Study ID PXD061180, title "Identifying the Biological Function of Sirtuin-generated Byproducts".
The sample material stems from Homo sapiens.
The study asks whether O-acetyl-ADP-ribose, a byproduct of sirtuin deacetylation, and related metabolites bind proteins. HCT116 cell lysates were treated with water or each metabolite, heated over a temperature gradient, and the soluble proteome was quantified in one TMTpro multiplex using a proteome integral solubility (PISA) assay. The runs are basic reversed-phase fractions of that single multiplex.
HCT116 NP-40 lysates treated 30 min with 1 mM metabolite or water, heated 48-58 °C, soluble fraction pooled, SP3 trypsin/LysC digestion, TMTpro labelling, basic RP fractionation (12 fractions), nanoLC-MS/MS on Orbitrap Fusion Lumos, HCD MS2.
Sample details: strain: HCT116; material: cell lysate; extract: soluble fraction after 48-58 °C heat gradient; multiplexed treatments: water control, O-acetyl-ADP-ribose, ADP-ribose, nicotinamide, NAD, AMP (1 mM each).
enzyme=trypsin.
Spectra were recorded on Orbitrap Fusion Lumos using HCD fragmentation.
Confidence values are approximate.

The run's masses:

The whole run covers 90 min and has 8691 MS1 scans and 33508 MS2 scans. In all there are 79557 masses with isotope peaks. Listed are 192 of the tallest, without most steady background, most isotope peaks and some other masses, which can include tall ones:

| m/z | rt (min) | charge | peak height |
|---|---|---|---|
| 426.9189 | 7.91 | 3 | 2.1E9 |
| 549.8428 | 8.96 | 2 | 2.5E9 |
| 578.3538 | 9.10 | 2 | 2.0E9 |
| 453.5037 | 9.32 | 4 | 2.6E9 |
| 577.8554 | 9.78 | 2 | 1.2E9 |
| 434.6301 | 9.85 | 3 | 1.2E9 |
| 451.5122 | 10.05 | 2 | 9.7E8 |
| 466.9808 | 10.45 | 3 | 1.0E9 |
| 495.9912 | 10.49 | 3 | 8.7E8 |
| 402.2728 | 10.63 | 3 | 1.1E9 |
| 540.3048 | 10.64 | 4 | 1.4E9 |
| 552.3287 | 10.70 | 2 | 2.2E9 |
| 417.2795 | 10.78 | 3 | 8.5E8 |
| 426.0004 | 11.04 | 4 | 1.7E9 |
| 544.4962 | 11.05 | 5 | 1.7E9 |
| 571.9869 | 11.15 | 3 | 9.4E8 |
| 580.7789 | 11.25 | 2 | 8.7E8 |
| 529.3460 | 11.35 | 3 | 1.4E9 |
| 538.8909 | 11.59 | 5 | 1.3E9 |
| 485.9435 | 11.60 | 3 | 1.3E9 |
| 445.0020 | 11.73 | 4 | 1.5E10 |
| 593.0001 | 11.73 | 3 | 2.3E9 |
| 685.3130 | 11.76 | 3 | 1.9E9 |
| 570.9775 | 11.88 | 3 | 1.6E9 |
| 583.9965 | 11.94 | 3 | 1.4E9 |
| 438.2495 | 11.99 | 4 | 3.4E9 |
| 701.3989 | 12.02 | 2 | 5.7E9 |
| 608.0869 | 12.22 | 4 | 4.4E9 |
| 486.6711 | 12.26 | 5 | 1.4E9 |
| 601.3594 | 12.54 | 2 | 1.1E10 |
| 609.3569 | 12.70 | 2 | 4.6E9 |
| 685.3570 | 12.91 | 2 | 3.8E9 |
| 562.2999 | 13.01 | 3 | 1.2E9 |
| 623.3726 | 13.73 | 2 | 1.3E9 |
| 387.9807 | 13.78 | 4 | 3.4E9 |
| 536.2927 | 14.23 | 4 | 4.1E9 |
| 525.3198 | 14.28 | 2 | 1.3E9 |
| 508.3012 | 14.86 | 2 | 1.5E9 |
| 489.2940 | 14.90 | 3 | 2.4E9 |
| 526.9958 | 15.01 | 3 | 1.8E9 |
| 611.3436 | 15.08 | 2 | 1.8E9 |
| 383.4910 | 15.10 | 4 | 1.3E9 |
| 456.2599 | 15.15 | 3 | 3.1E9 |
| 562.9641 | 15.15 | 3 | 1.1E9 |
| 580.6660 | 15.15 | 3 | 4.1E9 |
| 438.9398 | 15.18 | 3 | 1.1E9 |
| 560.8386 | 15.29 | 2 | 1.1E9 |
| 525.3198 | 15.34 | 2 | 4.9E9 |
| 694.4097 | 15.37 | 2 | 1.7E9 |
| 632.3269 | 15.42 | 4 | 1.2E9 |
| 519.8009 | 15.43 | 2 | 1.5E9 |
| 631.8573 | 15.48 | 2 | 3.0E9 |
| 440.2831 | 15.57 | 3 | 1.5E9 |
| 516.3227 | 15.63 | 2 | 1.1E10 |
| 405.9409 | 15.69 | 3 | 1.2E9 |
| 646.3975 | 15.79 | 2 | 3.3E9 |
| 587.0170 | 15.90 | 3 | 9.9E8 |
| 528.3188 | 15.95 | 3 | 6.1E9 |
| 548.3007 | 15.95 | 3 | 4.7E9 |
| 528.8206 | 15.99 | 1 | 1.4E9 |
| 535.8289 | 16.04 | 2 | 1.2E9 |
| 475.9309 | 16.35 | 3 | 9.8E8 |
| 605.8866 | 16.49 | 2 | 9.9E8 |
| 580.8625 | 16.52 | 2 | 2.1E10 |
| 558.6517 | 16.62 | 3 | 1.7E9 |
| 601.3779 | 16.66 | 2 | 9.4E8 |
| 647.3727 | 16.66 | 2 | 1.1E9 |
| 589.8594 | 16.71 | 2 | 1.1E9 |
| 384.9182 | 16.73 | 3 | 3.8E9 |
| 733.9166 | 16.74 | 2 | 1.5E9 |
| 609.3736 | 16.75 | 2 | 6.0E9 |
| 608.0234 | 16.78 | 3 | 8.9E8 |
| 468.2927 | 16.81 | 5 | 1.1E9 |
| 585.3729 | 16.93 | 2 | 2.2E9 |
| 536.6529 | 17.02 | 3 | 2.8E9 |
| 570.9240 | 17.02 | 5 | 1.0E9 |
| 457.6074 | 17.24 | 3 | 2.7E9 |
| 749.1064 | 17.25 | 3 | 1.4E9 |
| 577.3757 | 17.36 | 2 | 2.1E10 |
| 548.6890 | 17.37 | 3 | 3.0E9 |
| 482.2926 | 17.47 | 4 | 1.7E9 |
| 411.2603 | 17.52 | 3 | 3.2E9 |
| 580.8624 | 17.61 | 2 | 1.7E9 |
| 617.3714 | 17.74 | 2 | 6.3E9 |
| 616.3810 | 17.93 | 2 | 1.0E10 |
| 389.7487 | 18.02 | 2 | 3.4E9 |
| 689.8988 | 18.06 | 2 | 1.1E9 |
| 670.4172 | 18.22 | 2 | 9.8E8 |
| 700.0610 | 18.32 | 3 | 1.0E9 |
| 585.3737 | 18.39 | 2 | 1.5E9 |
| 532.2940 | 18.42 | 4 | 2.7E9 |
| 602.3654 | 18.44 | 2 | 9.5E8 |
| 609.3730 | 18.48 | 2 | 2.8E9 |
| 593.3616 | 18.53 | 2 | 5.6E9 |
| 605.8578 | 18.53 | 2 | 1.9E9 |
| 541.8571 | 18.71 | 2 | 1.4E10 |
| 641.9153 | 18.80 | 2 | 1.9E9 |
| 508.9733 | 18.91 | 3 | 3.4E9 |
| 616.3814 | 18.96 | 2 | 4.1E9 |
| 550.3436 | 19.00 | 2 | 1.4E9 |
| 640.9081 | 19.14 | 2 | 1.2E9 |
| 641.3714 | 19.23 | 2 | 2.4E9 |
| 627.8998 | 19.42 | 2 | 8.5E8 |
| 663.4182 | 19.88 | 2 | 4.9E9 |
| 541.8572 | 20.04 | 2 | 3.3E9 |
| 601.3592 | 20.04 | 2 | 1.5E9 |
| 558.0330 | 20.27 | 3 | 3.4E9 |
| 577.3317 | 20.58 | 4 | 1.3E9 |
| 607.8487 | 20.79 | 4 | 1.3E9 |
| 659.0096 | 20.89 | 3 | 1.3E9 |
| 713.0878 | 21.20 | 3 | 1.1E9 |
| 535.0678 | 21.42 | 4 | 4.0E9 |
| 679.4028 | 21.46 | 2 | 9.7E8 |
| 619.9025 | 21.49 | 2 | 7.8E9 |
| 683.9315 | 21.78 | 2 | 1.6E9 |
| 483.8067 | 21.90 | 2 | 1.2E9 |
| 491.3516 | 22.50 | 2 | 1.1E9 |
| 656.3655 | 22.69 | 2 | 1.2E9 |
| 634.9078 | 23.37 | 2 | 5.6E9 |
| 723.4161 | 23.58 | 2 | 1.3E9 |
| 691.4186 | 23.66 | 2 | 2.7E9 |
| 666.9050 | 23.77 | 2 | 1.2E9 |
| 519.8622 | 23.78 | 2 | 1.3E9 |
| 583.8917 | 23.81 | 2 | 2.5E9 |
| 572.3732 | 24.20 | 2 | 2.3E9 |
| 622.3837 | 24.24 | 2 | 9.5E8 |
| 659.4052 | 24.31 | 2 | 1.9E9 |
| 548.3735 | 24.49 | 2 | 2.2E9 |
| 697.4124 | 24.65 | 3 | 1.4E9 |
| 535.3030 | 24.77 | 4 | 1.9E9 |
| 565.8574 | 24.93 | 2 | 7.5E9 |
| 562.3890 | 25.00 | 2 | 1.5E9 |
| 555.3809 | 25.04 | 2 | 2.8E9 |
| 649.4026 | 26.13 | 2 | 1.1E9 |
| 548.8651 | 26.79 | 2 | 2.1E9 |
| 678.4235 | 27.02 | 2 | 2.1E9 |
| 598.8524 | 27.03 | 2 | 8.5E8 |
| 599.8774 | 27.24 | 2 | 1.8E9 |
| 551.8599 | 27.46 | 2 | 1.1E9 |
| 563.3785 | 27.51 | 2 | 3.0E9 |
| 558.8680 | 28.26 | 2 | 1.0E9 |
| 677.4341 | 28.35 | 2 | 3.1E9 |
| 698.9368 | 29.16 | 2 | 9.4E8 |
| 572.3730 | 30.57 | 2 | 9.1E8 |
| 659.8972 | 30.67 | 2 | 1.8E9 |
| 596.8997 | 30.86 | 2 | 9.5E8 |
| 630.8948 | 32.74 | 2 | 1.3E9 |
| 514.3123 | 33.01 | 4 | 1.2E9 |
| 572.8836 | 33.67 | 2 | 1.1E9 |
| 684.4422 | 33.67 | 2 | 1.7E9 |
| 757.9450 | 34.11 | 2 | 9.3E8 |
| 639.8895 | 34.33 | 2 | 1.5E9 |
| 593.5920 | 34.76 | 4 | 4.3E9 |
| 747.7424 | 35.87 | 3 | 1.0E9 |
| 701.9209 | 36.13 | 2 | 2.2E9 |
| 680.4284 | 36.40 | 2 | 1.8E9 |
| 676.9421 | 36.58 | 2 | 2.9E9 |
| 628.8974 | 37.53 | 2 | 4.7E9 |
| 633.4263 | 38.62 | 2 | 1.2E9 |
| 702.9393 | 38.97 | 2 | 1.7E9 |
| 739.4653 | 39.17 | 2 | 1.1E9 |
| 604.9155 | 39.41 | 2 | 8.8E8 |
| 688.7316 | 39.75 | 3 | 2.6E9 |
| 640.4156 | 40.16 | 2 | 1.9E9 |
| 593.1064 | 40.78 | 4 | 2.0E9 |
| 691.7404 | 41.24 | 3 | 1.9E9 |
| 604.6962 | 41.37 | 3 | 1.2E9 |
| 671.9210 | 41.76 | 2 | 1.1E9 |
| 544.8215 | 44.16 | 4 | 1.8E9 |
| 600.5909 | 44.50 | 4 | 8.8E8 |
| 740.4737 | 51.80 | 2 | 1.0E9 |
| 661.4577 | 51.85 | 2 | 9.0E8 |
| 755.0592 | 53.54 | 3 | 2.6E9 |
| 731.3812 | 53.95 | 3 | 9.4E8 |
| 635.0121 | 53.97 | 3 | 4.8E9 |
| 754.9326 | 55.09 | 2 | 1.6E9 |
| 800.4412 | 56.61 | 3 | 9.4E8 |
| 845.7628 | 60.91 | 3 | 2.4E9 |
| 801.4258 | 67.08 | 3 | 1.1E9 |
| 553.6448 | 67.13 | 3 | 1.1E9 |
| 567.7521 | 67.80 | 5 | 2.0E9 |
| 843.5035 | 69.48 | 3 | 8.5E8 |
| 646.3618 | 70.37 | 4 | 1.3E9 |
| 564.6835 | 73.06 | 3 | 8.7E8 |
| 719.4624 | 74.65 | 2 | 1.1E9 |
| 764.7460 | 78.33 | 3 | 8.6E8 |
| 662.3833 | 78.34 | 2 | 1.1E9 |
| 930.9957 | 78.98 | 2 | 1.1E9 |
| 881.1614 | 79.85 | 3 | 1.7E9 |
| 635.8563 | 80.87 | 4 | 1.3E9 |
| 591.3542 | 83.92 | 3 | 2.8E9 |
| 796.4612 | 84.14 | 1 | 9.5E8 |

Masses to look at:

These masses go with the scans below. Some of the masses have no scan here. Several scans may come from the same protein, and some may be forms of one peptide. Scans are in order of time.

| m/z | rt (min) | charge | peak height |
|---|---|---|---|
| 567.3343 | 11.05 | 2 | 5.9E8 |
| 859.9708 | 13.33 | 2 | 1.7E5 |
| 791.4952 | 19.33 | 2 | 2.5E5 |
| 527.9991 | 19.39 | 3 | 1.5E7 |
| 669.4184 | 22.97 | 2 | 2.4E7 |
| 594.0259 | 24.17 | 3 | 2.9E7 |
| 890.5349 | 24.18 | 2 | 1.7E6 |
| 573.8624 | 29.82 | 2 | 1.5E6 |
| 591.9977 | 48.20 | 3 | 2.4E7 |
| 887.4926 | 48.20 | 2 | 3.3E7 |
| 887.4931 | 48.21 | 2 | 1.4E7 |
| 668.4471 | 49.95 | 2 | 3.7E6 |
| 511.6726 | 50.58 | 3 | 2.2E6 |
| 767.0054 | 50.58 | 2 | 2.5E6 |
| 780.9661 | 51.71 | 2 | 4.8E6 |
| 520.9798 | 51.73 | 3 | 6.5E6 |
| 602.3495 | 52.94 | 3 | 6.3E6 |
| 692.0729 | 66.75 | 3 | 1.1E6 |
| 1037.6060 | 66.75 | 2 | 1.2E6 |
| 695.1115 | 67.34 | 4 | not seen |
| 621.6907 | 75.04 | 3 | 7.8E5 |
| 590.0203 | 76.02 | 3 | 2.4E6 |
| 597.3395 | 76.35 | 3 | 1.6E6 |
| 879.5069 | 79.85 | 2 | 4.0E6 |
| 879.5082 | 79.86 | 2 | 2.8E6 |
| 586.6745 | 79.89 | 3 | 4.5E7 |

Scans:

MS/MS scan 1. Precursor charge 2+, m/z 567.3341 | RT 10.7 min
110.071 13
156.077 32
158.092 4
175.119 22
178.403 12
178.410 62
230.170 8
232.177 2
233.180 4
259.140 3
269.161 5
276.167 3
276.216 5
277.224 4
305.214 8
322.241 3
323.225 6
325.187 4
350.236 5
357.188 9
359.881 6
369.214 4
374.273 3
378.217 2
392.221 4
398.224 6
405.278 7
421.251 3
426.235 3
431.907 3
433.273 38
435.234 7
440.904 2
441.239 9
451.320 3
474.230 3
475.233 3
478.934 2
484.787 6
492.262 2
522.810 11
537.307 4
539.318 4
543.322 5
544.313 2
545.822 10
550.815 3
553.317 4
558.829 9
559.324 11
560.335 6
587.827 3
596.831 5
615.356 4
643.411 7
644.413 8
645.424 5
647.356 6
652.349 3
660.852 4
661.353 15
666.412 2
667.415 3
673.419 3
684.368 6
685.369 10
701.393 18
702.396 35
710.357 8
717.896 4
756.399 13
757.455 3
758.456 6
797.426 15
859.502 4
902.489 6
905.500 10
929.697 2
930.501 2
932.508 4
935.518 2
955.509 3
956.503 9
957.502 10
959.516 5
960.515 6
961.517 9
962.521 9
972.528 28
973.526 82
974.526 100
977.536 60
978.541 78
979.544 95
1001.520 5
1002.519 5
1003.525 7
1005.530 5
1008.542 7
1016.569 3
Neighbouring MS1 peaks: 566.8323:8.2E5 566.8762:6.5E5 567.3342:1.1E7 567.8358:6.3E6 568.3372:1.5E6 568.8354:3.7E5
What each peak is: 175.12: y1 +R, 276.17: y2 +T, 701.39: y6, 433.27: b1 +(+304.21)-Q, 643.41: b3 +PL, 757.46: b4 +N, 158.09: y1-NH3, 259.14: y2-NH3, 474.23: y4-NH3, 684.37: y6-NH3, 405.28: a1, 305.21: whole tag
Likeliest peptide: (+304.21)-QPLNTTR - probable, 90%

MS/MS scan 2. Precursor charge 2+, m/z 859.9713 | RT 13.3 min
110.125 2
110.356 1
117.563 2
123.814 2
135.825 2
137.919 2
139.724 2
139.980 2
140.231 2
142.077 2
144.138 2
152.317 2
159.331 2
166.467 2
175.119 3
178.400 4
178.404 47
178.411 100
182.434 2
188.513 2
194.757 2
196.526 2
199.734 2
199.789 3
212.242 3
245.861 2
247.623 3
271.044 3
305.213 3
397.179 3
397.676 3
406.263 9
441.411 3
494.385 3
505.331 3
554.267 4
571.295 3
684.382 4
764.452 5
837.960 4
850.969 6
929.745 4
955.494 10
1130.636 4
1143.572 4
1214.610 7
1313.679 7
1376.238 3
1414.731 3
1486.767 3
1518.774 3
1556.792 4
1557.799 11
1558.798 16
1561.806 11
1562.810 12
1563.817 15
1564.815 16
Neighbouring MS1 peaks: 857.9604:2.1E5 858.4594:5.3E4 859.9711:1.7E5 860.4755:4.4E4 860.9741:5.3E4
What each peak is: 175.12: y1 +R, 571.30: y5, 684.38: y6 +L, 955.49: y9 +PSS, 1143.57: y11 +ST, 1214.61: y12 +A, 1313.68: y13 +V, 406.26: b1 +(+304.21)-T, 505.33: b2 +V, 764.45: b5 +AST, 554.27: y5-NH3, 1130.64: b9-H2O, 850.97: precursor-H2O^2, 305.21: whole tag
Likeliest peptide: (+304.21)-TVASTPSSLPQGNR - secure, 99%

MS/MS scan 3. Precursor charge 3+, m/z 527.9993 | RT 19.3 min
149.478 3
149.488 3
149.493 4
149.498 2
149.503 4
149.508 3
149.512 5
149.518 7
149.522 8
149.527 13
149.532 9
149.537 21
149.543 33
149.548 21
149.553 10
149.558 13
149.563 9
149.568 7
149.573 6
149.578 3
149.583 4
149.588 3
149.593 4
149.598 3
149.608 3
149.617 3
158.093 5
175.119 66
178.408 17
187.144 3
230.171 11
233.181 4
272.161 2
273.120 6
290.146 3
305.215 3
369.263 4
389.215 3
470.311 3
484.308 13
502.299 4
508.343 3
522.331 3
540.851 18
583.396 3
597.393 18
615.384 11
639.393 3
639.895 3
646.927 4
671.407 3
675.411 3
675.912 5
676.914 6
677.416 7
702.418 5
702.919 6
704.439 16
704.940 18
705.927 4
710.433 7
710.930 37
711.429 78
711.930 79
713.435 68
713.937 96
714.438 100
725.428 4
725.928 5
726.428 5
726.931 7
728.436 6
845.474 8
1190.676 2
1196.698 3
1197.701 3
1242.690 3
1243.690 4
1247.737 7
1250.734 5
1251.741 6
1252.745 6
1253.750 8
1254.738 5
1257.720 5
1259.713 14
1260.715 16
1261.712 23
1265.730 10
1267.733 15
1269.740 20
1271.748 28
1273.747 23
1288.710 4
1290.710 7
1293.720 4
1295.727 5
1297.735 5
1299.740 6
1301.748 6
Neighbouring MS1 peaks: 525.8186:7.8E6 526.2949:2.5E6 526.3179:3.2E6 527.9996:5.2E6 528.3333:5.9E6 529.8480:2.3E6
What each peak is: 175.12: y1 +R, 290.15: y2 +D, 389.22: y3 +V, 502.30: y4 +L, 615.38: y5 +L, 845.47: y7 +TE, 369.26: b1^2 +(+304.21)-K(+304.21), 484.31: b3^2 +TE, 540.85: b4^2 +L, 597.39: b5^2 +L, 646.93: b6^2 +V, 704.44: b7^2 +D, 158.09: y1-NH3, 273.12: y2-NH3, 305.22: whole tag, 704.94: b7^2+i
Likeliest peptide: (+304.21)-K(+304.21)TELLVDR - secure, 99%

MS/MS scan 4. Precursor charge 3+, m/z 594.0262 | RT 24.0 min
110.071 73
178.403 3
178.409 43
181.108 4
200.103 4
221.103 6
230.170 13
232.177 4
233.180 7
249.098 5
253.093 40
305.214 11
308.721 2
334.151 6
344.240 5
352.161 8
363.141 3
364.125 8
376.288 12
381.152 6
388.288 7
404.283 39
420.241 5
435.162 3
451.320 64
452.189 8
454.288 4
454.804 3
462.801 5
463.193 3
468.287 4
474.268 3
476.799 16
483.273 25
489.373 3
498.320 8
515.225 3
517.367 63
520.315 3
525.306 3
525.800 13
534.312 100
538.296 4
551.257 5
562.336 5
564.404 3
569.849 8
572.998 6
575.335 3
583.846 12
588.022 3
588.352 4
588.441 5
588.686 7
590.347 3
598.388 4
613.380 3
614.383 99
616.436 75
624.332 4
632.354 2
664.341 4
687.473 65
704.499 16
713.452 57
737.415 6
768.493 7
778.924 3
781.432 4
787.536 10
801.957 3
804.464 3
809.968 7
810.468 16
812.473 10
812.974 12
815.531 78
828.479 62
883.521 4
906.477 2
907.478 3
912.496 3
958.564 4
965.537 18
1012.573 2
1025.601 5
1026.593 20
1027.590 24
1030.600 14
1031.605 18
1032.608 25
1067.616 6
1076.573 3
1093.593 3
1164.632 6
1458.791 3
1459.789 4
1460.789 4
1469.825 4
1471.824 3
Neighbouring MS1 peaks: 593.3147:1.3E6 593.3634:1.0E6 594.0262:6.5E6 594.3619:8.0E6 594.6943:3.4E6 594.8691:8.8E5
What each peak is: 451.32: y1 +K(+304.21), 614.38: y2 +Y, 713.45: y3 +V, 828.48: y4 +D, 965.54: y5 +H, 483.27: y5^2, 1093.59: y6 +Q, 1164.63: y7 +A, 632.35: y8^2 +V, 404.28: b1 +(+304.21)-V, 517.37: b2 +L, 616.44: b3 +V, 687.47: b4 +A, 815.53: b5 +Q, 476.80: b6^2 +H, 1067.62: b7 +D, 534.31: b7^2, 583.85: b8^2 +V, 810.47: y4-H2O, 474.27: y5-H2O^2, 1076.57: y6-NH3, 538.30: y6-H2O^2, 468.29: b6-NH3^2, 525.31: b7-H2O^2, 525.80: b7-NH3^2, 575.34: b8-NH3^2, 376.29: a1, 489.37: a2, 588.44: a3, 787.54: a5, 588.02: precursor-H2O^3, 588.35: precursor-NH3^3, 200.10: internal-AQ, 253.09: internal-HD, 352.16: internal-HDV, 381.15: internal-QHD, 452.19: internal-AQHD, 515.23: internal-HDVY, 110.07: imm(H), 305.21: whole tag, 588.69: precursor-NH3^3+i
Likeliest peptide: (+304.21)-VLVAQHDVYK(+304.21) - secure, 99%

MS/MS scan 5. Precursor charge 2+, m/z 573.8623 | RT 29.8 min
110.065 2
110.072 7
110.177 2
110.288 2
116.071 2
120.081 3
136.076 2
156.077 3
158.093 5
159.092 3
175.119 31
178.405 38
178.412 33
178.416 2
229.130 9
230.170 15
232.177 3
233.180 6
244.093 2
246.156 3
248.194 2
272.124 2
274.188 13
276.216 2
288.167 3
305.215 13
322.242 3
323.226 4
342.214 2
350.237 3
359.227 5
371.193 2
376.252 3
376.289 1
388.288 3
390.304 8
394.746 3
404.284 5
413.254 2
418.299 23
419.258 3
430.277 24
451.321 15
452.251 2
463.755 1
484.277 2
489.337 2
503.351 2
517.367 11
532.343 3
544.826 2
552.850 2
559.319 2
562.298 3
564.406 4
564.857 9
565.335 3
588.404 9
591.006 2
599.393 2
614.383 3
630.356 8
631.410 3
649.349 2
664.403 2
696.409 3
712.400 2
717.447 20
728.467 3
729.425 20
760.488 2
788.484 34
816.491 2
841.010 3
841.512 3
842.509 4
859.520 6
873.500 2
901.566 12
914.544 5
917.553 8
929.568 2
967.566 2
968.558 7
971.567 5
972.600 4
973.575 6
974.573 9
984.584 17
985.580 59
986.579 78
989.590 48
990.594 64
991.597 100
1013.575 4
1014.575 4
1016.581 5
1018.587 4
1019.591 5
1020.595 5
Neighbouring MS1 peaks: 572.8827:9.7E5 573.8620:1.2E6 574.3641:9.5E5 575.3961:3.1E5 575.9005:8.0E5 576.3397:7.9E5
What each peak is: 175.12: y1 +R, 246.16: y2 +A, 430.28: y4 +AI, 559.32: y5 +E, 630.36: y6 +A, 729.43: y7 +V, 418.30: b1 +(+304.21)-I, 517.37: b2 +V, 588.40: b3 +A, 717.45: b4 +E, 788.48: b5 +A, 901.57: b6 +I, 972.60: b7 +A, 158.09: y1-NH3, 229.13: y2-NH3, 342.21: y3-NH3, 413.25: y4-NH3, 712.40: y7-NH3, 390.30: a1, 760.49: a5, 564.86: precursor-H2O^2, 272.12: internal-AEA, 371.19: internal-VAEA, 305.22: whole tag
Likeliest peptide: (+304.21)-IVAEAIAR - secure, 99%

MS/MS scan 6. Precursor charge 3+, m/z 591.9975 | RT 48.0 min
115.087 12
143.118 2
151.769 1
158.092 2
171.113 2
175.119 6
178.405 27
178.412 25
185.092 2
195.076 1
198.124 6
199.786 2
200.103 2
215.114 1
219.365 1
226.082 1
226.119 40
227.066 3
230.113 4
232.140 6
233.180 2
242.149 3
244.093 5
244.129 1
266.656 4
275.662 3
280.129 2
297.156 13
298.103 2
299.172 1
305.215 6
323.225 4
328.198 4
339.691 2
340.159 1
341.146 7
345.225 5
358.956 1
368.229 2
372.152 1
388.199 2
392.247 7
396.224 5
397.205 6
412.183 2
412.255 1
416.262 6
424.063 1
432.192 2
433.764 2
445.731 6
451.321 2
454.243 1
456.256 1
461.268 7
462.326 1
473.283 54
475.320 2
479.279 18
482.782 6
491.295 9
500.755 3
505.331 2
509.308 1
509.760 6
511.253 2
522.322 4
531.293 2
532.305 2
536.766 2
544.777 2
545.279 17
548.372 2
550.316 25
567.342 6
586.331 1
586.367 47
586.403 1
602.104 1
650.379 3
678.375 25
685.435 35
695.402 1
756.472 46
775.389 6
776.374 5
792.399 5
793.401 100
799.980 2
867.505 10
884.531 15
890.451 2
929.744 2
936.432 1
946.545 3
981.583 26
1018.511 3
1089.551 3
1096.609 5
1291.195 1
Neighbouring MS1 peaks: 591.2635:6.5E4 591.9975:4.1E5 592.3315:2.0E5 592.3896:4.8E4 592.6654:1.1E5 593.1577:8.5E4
What each peak is: 175.12: y1 +R, 232.14: y2 +G, 345.23: y3 +L, 416.26: y4 +A, 473.28: y5 +G, 586.37: y6 +L, 685.44: y7 +V, 756.47: y8 +A, 884.53: y9 +Q, 981.58: y10 +P, 491.30: y10^2, 1096.61: y11 +D, 392.25: b1 +(+304.21)-S, 479.28: b2 +S, 550.32: b3 +A, 678.38: b4 +Q, 793.40: b5 +D, 890.45: b6 +P, 1018.51: b7 +Q, 1089.55: b8 +A, 158.09: y1-NH3, 215.11: y2-NH3, 328.20: y3-NH3, 456.26: y5-NH3, 867.51: y9-NH3, 482.78: y10-NH3^2, 461.27: b2-H2O, 532.31: b3-H2O, 775.39: b5-H2O, 776.37: b5-NH3, 522.32: a3, 650.38: a4, 143.12: internal-AV-CO, 171.11: internal-AV, 198.12: internal-PQ-CO, 200.10: internal-AQ, 226.12: internal-PQ, 242.15: internal-LGA, 244.09: internal-QD, 297.16: internal-PQA, 299.17: internal-QAV, 341.15: internal-QDP, 396.22: internal-PQAV, 412.18: internal-AQDP, 412.26: internal-QAVL, 509.31: internal-PQAVL, 305.22: whole tag
Likeliest peptide: (+304.21)-SSAQDPQAVLGALGR - secure, 99%

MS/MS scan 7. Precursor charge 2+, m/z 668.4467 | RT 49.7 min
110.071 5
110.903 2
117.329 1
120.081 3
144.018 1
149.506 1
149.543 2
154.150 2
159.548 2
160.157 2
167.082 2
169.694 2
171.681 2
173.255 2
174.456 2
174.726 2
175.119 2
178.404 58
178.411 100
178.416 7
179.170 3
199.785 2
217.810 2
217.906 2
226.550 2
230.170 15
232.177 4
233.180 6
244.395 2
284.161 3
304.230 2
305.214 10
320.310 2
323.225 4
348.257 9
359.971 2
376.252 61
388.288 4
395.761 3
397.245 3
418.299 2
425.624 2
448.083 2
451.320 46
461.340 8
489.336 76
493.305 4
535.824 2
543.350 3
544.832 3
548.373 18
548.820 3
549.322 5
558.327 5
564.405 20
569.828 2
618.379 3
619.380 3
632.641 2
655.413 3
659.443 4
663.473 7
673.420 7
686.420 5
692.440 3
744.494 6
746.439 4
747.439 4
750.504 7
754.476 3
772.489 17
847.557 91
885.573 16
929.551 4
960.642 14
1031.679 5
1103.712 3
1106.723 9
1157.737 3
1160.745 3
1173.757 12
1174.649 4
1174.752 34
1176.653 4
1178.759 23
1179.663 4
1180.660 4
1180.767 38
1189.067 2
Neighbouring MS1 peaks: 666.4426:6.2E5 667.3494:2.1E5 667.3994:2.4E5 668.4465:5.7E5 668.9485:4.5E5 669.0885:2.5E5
What each peak is: 451.32: y1 +K(+304.21), 564.41: y2 +I, 663.47: y3 +V, 750.50: y4 +S, 847.56: y5 +P, 960.64: y6 +L, 376.25: b1 +(+304.21)-A, 489.34: b2 +L, 673.42: b4 +PS, 772.49: b5 +V, 885.57: b6 +I, 655.41: b4-H2O, 754.48: b5-H2O, 348.26: a1, 461.34: a2, 744.49: a5, 659.44: precursor-H2O^2, 284.16: internal-PSV, 397.25: internal-LPSV, 305.21: whole tag
Likeliest peptide: (+304.21)-ALPSVIK(+304.21) - secure, 99%

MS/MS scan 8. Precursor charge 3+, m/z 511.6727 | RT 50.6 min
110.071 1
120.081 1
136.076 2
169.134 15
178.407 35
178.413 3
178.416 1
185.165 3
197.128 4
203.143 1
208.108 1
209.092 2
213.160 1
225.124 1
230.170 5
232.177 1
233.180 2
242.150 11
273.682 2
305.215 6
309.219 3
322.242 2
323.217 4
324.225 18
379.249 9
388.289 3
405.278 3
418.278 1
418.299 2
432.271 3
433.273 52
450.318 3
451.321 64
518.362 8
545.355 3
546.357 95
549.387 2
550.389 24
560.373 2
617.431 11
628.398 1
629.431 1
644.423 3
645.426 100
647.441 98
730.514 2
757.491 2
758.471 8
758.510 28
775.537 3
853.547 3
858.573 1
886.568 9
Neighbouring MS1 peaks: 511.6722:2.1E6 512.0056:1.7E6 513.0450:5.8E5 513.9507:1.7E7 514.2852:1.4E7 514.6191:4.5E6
What each peak is: 451.32: y1 +K(+304.21), 550.39: y2 +V, 647.44: y3 +P, 324.23: y3^2, 433.27: b1 +(+304.21)-Q, 546.36: b2 +L, 645.43: b3 +V, 758.51: b4 +L, 886.57: b5 +Q, 629.43: y3-H2O, 757.49: y4-H2O, 758.47: y4-NH3, 628.40: b3-NH3, 405.28: a1, 518.36: a2, 617.43: a3, 730.51: a4, 858.57: a5, 169.13: internal-PV-CO, 185.17: internal-LV-CO, 197.13: internal-PV, 213.16: internal-LV, 242.15: internal-LQ, 305.22: whole tag
Likeliest peptide: (+304.21)-QLVLQPVK(+304.21) - secure, 99%

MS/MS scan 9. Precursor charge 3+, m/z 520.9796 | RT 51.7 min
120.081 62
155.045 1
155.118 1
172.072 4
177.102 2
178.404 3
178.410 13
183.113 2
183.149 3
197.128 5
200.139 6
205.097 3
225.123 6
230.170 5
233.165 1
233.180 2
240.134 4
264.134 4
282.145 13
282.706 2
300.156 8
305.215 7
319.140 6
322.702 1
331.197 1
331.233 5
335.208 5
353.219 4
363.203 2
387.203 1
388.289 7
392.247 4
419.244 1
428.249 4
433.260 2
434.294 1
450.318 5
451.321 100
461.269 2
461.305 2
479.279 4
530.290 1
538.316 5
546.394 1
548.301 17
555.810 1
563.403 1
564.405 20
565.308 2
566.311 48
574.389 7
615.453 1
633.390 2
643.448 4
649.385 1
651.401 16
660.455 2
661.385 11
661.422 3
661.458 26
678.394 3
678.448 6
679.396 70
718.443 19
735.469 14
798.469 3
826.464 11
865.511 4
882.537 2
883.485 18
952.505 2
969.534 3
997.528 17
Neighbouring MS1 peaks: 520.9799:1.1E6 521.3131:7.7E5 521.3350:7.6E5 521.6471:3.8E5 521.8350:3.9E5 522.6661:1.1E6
What each peak is: 451.32: y1 +K(+304.21), 564.41: y2 +I, 282.71: y2^2, 678.45: y3 +N, 735.47: y4 +G, 882.54: y5 +F, 392.25: b1 +(+304.21)-S, 479.28: b2 +S, 566.31: b3 +S, 679.40: b4 +L, 826.46: b5 +F, 883.49: b6 +G, 997.53: b7 +N, 434.29: y1-NH3, 546.39: y2-H2O, 661.42: y3-NH3, 718.44: y4-NH3, 865.51: y5-NH3, 433.26: y5-NH3^2, 461.27: b2-H2O, 548.30: b3-H2O, 661.39: b4-H2O, 538.32: a3, 651.40: a4, 798.47: a5, 969.53: a7, 172.07: internal-GN, 177.10: internal-FG-CO, 205.10: internal-FG, 319.14: internal-FGN, 120.08: imm(F), 305.22: whole tag
Likeliest peptide: (+304.21)-SSSLFGNIK(+304.21) - secure, 99%

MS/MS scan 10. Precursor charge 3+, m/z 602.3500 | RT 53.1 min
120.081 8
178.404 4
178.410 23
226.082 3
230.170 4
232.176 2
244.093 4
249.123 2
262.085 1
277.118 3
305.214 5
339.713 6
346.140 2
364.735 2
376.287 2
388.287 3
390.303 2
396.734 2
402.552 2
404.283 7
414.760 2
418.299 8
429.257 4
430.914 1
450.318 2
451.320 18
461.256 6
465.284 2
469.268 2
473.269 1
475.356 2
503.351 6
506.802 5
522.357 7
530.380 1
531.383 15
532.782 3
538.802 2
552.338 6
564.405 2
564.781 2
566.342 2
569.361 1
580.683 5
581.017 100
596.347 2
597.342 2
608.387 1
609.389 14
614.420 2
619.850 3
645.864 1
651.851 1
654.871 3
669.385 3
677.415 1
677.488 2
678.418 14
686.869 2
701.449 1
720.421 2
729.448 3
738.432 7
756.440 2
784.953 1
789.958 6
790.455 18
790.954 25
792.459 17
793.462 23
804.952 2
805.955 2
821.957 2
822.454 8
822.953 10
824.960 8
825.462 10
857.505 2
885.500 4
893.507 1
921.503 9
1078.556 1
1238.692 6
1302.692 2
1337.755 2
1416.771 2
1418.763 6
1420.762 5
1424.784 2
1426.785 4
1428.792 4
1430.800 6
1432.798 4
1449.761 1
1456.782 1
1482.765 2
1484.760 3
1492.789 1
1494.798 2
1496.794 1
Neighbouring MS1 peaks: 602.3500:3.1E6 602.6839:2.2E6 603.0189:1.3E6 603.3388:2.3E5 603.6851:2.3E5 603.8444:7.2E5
What each peak is: 451.32: y1 +K(+304.21), 564.41: y2 +L, 677.49: y3 +I, 414.76: y4^2 +E(+21.98), 465.28: y5^2 +T, 538.80: y6^2 +M(+15.99), 402.55: y7^3 +E, 1302.69: y8 +P, 651.85: y8^2, 404.28: b1 +(+304.21)-V, 503.35: b2 +V, 729.45: b4 +PE, 506.80: y6-CH4SO^2, 1238.69: y8-CH4SO, 619.85: y8-CH4SO^2, 1337.76: y9-CH4SO, 376.29: a1, 475.36: a2, 701.45: a4, 581.02: precursor-CH4SO^3, 596.35: precursor-H2O^3, 305.21: whole tag
Likeliest peptide: (+304.21)-VVPEM(+15.99)TEILK(+304.21) with a sodium ion in place of a proton (+21.982 Da) (unlocalised) - uncertain, 40%

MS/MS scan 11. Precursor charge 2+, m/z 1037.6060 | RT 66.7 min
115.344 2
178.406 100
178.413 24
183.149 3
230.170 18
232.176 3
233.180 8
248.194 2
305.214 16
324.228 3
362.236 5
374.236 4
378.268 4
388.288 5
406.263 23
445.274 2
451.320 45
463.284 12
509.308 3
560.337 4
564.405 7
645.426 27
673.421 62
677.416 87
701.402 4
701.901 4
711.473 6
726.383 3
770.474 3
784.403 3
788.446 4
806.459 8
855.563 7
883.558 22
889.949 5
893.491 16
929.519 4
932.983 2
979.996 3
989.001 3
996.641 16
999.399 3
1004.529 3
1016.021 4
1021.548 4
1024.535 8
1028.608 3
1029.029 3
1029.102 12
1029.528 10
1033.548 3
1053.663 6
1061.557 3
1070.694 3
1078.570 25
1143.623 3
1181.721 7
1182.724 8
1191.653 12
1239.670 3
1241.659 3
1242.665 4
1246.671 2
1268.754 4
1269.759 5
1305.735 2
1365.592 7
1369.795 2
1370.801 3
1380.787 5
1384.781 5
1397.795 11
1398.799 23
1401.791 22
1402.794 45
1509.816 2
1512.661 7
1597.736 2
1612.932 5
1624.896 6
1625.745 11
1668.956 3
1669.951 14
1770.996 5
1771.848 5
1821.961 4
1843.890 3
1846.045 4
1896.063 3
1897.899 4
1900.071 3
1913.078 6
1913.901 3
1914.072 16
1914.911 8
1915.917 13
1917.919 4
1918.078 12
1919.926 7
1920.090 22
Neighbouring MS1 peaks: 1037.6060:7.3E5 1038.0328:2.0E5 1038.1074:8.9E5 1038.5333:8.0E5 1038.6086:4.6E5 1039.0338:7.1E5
What each peak is: 451.32: y1 +K(+304.21), 677.42: y3 +PE, 806.46: y4 +E, 893.49: y5 +S, 1021.55: y6 +Q, 1078.57: y7 +G, 1191.65: y8 +L, 1401.79: y10 +PL, 701.40: y10^2, 1668.96: y13 +GPL, 406.26: b1 +(+304.21)-T, 463.28: b2 +G, 560.34: b3 +P, 673.42: b4 +L, 770.47: b5 +P, 883.56: b6 +L, 996.64: b7 +L, 1053.66: b8 +G, 1181.72: b9 +Q, 1268.75: b10 +S, 1397.80: b11 +E, 788.45: y4-H2O, 1004.53: y6-NH3, 445.27: b2-H2O, 378.27: a1, 645.43: a4, 855.56: a6, 1369.80: a11, 1028.61: precursor-H2O^2, 1029.10: precursor-NH3^2, 324.23: internal-LPL, 509.31: internal-PLLGQ, 305.21: whole tag, 701.90: y10^2+i, 1182.72: b9+i, 1269.76: b10+i, 1370.80: a11+i
Likeliest peptide: (+304.21)-TGPLPLLGQSEPEK(+304.21) - secure, 99%

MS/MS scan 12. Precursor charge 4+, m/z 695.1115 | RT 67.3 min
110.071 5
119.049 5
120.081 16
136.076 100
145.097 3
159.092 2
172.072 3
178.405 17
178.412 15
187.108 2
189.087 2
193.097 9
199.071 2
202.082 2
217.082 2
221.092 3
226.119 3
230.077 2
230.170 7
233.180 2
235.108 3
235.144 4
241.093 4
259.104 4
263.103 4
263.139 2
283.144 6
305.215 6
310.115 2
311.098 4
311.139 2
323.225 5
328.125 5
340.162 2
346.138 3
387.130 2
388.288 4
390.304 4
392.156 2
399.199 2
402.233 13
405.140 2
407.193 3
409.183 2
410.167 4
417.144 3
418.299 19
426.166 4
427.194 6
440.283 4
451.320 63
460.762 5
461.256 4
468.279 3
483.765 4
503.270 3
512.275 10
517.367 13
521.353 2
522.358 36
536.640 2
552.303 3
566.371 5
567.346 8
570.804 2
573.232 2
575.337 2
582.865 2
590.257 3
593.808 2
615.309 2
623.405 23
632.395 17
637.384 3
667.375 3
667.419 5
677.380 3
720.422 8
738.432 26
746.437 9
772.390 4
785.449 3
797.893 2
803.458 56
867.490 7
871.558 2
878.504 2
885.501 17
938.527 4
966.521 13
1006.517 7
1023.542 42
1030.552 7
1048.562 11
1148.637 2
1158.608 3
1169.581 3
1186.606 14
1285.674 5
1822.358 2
What each peak is: 451.32: y1 +K(+304.21), 522.36: y2 +A, 623.41: y3 +T, 738.43: y4 +D, 885.50: y5 +F, 1048.56: y6 +Y, 418.30: b1 +(+304.21)-I, 517.37: b2 +V, 632.40: b3 +D, 746.44: b4 +N, 803.46: b5 +G, 966.52: b6 +Y, 1023.54: b7 +G, 1186.61: b8 +Y, 1285.67: b9 +V, 720.42: y4-H2O, 867.49: y5-H2O, 1030.55: y6-H2O, 785.45: b5-H2O, 1006.52: b7-NH3, 1169.58: b8-NH3, 390.30: a1, 938.53: a6, 1158.61: a8, 172.07: internal-NG, 187.11: internal-VS, 189.09: internal-DT-CO, 193.10: internal-GY-CO, 199.07: internal-DT-H2O, 202.08: internal-SN, 217.08: internal-DT, 221.09: internal-GY, 230.08: internal-DN, 235.11: internal-FD-CO, 235.14: internal-YV-CO, 241.09: internal-SNG-H2O, 259.10: internal-SNG, 263.10: internal-FD, 263.14: internal-YV, 283.14: internal-YF-CO, 311.14: internal-YF, 346.14: internal-SNGS, 392.16: internal-NGYG, 407.19: internal-GYVS, 426.17: internal-YFD, 120.08: imm(F), 136.08: imm(Y), 305.22: whole tag
Likeliest peptide: (+304.21)-IVDNGYGYVSNGSVYFDTAK(+304.21) - secure, 99%

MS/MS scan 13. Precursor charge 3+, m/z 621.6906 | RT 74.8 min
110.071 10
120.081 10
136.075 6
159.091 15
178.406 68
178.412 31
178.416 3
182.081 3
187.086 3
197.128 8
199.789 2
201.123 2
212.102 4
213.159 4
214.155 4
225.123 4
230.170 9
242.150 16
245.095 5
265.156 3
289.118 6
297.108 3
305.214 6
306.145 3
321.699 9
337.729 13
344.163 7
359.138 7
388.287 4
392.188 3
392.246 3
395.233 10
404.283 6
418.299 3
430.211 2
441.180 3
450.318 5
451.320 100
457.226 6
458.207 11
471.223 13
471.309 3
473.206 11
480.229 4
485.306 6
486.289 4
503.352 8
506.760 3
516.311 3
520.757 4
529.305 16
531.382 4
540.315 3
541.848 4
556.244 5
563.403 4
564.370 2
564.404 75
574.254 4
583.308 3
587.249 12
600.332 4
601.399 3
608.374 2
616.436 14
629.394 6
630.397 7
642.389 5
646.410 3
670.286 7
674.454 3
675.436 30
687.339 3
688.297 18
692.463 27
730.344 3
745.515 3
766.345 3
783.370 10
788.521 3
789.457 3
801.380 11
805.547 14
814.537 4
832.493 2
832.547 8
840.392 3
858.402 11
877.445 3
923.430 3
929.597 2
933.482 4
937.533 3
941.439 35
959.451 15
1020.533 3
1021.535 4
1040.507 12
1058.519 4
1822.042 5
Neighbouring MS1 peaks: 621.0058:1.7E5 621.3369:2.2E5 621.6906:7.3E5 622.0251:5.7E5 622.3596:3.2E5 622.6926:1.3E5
What each peak is: 451.32: y1 +K(+304.21), 564.40: y2 +L, 692.46: y3 +Q, 805.55: y4 +L, 212.10: b2 +NP, 359.14: b3 +M(+15.99), 458.21: b4 +V, 587.25: b5 +E, 688.30: b6 +T, 801.38: b7 +L, 858.40: b8 +G, 959.45: b9 +T, 1058.52: b10 +V, 674.45: y3-H2O, 675.44: y3-NH3, 788.52: y4-NH3, 630.40: y9-NH3^2, 441.18: b4-NH3, 670.29: b6-H2O, 783.37: b7-H2O, 840.39: b8-H2O, 941.44: b9-H2O, 1040.51: b10-H2O, 430.21: a4, 201.12: internal-TV, 213.16: internal-VL, 214.16: internal-LQ-CO, 242.15: internal-LQ, 245.10: internal-PM(+15.99), 344.16: internal-PM(+15.99)V, 473.21: internal-PM(+15.99)VE, 574.25: internal-PM(+15.99)VET, 687.34: internal-PM(+15.99)VETL, 305.21: whole tag
Likeliest peptide: NPM(+15.99)VETLGTVLQLK(+304.21) - probable, 95%

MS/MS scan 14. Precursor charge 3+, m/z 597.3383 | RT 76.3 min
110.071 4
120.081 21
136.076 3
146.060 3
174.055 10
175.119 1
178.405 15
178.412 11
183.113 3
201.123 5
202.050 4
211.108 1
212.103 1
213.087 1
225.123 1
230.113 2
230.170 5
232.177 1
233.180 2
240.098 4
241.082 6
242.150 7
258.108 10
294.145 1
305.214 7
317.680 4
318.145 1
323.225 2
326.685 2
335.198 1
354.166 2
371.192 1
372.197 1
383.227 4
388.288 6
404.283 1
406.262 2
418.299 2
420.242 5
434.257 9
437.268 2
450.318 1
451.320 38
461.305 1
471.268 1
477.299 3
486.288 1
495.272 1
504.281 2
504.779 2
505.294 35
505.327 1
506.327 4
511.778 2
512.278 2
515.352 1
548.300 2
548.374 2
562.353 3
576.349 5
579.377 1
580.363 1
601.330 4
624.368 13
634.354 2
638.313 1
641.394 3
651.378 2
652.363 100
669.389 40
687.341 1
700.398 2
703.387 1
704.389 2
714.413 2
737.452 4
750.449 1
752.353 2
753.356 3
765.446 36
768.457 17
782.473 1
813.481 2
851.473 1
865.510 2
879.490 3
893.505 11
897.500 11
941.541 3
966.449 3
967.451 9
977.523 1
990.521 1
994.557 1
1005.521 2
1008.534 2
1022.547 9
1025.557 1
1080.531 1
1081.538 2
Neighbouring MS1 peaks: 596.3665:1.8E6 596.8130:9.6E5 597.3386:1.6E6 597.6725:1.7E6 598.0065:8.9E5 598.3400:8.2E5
What each peak is: 451.32: y1 +K(+304.21), 669.39: y2 +W(+31.99), 335.20: y2^2, 768.46: y3 +V, 897.50: y4 +E, 1025.56: y5 +Q, 434.26: b1 +(+304.21)-E, 505.29: b2 +A, 652.36: b3 +F, 765.45: b4 +L, 893.51: b5 +Q, 1022.55: b6 +E, 651.38: y2-H2O, 326.69: y2-NH3^2, 750.45: y3-H2O, 879.49: y4-H2O, 1008.53: y5-NH3, 504.28: y5-H2O^2, 634.35: b3-H2O, 1005.52: b6-NH3, 406.26: a1, 477.30: a2, 624.37: a3, 737.45: a4, 865.51: a5, 994.56: a6, 230.11: internal-QE-CO, 240.10: internal-QE-H2O, 242.15: internal-LQ, 258.11: internal-QE, 318.15: internal-VW(+31.99), 371.19: internal-LQE, 120.08: imm(F), 305.21: whole tag
Likeliest peptide: (+304.21)-EAFLQEVW(+31.99)K(+304.21) - probable, 90%

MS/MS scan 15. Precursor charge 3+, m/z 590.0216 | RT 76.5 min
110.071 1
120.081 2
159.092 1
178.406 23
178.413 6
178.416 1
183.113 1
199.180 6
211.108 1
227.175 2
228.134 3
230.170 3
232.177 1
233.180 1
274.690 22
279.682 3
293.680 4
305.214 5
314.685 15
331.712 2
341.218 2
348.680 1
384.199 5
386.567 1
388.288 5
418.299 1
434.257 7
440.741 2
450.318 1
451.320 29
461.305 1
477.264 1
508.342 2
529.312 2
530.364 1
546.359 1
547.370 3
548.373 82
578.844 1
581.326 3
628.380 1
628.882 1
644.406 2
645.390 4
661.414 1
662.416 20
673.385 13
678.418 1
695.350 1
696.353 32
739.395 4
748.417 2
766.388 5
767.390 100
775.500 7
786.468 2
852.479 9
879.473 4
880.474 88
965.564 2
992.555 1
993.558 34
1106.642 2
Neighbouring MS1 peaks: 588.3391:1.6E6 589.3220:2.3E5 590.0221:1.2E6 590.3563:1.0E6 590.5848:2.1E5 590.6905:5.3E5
What each peak is: 451.32: y1 +K(+304.21), 548.37: y2 +P, 274.69: y2^2, 662.42: y3 +N, 331.71: y3^2, 775.50: y4 +I, 434.26: b1 +(+304.21)-E, 581.33: b2 +F, 696.35: b3 +D, 767.39: b4 +A, 880.47: b5 +I, 993.56: b6 +L, 1106.64: b7 +I, 530.36: y2-H2O, 644.41: y3-H2O, 645.39: y3-NH3, 739.40: a4, 852.48: a5, 965.56: a6, 199.18: internal-IL-CO, 227.18: internal-IL, 228.13: internal-IN, 341.22: internal-LIN, 120.08: imm(F), 305.21: whole tag
Likeliest peptide: (+304.21)-EFDAILINPK(+304.21) - secure, 99%

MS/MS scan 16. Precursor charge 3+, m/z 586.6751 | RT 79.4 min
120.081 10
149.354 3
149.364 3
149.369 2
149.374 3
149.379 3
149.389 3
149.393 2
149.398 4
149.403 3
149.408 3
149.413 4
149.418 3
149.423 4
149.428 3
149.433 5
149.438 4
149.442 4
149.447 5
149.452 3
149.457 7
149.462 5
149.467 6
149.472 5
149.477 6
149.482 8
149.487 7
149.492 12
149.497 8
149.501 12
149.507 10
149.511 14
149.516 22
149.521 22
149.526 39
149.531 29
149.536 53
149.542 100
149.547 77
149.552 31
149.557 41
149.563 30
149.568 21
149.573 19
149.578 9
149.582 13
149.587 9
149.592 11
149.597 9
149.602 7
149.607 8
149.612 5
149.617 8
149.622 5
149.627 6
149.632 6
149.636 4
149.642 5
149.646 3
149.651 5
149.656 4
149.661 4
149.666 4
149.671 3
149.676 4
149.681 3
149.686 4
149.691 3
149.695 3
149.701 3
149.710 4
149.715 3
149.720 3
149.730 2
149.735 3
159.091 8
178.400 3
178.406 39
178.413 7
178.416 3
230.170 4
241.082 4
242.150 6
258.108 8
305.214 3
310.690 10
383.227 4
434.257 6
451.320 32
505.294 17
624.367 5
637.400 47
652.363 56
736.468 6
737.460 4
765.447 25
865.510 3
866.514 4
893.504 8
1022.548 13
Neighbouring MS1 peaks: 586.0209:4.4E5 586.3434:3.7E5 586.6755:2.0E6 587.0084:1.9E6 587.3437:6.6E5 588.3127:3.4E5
Against scan 14, the neutral mass is about 31.99 Da lighter. The peaks in common include scan 14's b1, b2, b3, b4, b5, b6 and y1. Shifted by that mass: that scan's y2 to 637.40, y3 to 736.47, y4 to 865.51.
What each peak is: 451.32: y1 +K(+304.21), 637.40: y2 +W, 736.47: y3 +V, 865.51: y4 +E, 434.26: b1 +(+304.21)-E, 505.29: b2 +A, 652.36: b3 +F, 765.45: b4 +L, 893.50: b5 +Q, 1022.55: b6 +E, 310.69: y2-NH3^2, 624.37: a3, 120.08: imm(F), 159.09: imm(W), 305.21: whole tag
Likeliest peptide: (+304.21)-EAFLQEVWK(+304.21) - secure, 99%

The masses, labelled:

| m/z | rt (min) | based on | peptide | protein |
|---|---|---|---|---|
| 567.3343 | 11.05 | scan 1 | (+304.21)-QPLNTTR | PTPN11 |
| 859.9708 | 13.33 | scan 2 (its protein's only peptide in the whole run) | (+304.21)-TVASTPSSLPQGNR | CTTNBP2 (rests on one peptide) |
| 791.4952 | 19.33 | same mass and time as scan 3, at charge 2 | (+304.21)-K(+304.21)TELLVDR | MIPEP (or a close relative) |
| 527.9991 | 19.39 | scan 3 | (+304.21)-K(+304.21)TELLVDR | MIPEP (or a close relative) |
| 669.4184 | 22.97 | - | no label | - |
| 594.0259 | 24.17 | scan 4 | (+304.21)-VLVAQHDVYK(+304.21) | ETFA |
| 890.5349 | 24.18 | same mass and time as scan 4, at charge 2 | (+304.21)-VLVAQHDVYK(+304.21) | ETFA |
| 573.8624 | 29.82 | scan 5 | (+304.21)-IVAEAIAR | CHD8 |
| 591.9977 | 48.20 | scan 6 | (+304.21)-SSAQDPQAVLGALGR | VARS1 |
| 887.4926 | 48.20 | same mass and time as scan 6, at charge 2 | (+304.21)-SSAQDPQAVLGALGR | VARS1 |
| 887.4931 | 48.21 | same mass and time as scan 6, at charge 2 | (+304.21)-SSAQDPQAVLGALGR | VARS1 |
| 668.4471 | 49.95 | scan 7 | (+304.21)-ALPSVIK(+304.21) | DGLUCY |
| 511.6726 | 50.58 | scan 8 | (+304.21)-QLVLQPVK(+304.21) | CHD8 |
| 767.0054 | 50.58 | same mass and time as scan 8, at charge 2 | (+304.21)-QLVLQPVK(+304.21) | CHD8 |
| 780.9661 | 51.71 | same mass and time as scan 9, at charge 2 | (+304.21)-SSSLFGNIK(+304.21) | MAN1A1 |
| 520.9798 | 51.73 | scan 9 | (+304.21)-SSSLFGNIK(+304.21) | MAN1A1 |
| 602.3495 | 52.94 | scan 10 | (+304.21)-VVPEM(+15.99)TEILK(+304.21) and a sodium ion in place of a proton (+21.982 Da), position not fixed by the fragments (only a guess) | ETFA, if the peptide is right |
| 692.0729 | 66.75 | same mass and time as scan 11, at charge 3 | (+304.21)-TGPLPLLGQSEPEK(+304.21) | DGLUCY |
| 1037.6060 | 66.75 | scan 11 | (+304.21)-TGPLPLLGQSEPEK(+304.21) | DGLUCY |
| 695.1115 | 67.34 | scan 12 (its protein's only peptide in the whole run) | (+304.21)-IVDNGYGYVSNGSVYFDTAK(+304.21) | CARS1 (rests on one peptide) |
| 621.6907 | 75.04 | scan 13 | NPM(+15.99)VETLGTVLQLK(+304.21) | PTPN11 |
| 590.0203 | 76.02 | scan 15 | (+304.21)-EFDAILINPK(+304.21) | GDA |
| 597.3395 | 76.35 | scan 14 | (+304.21)-EAFLQEVW(+31.99)K(+304.21) | VARS1 |
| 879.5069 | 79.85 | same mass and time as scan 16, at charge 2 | (+304.21)-EAFLQEVWK(+304.21) | VARS1 |
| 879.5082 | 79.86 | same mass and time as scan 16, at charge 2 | (+304.21)-EAFLQEVWK(+304.21) | VARS1 |
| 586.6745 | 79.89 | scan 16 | (+304.21)-EAFLQEVWK(+304.21) | VARS1 |

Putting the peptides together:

- Scans 1 and 13: 2 peptides of Tyrosine-protein phosphatase non-receptor type 11 (PTPN11, Q06124). These scans cover residues 200-220 of its 593 residues.
- Scans 5 and 8: 2 peptides of Chromodomain-helicase-DNA-binding protein 8 (CHD8, Q9HCK8). These scans cover residues 247-254 and 464-471 of its 2581 residues.
- Scans 6, 14 and 16: 2 peptides of Valine--tRNA ligase (VARS1, P26640). These scans cover residues 123-137 and 410-418 of its 1264 residues.
- Scans 7 and 11: 2 peptides of D-glutamate cyclase, mitochondrial (DGLUCY, Q7Z3D6). These scans cover residues 60-73 and 561-567 of its 616 residues.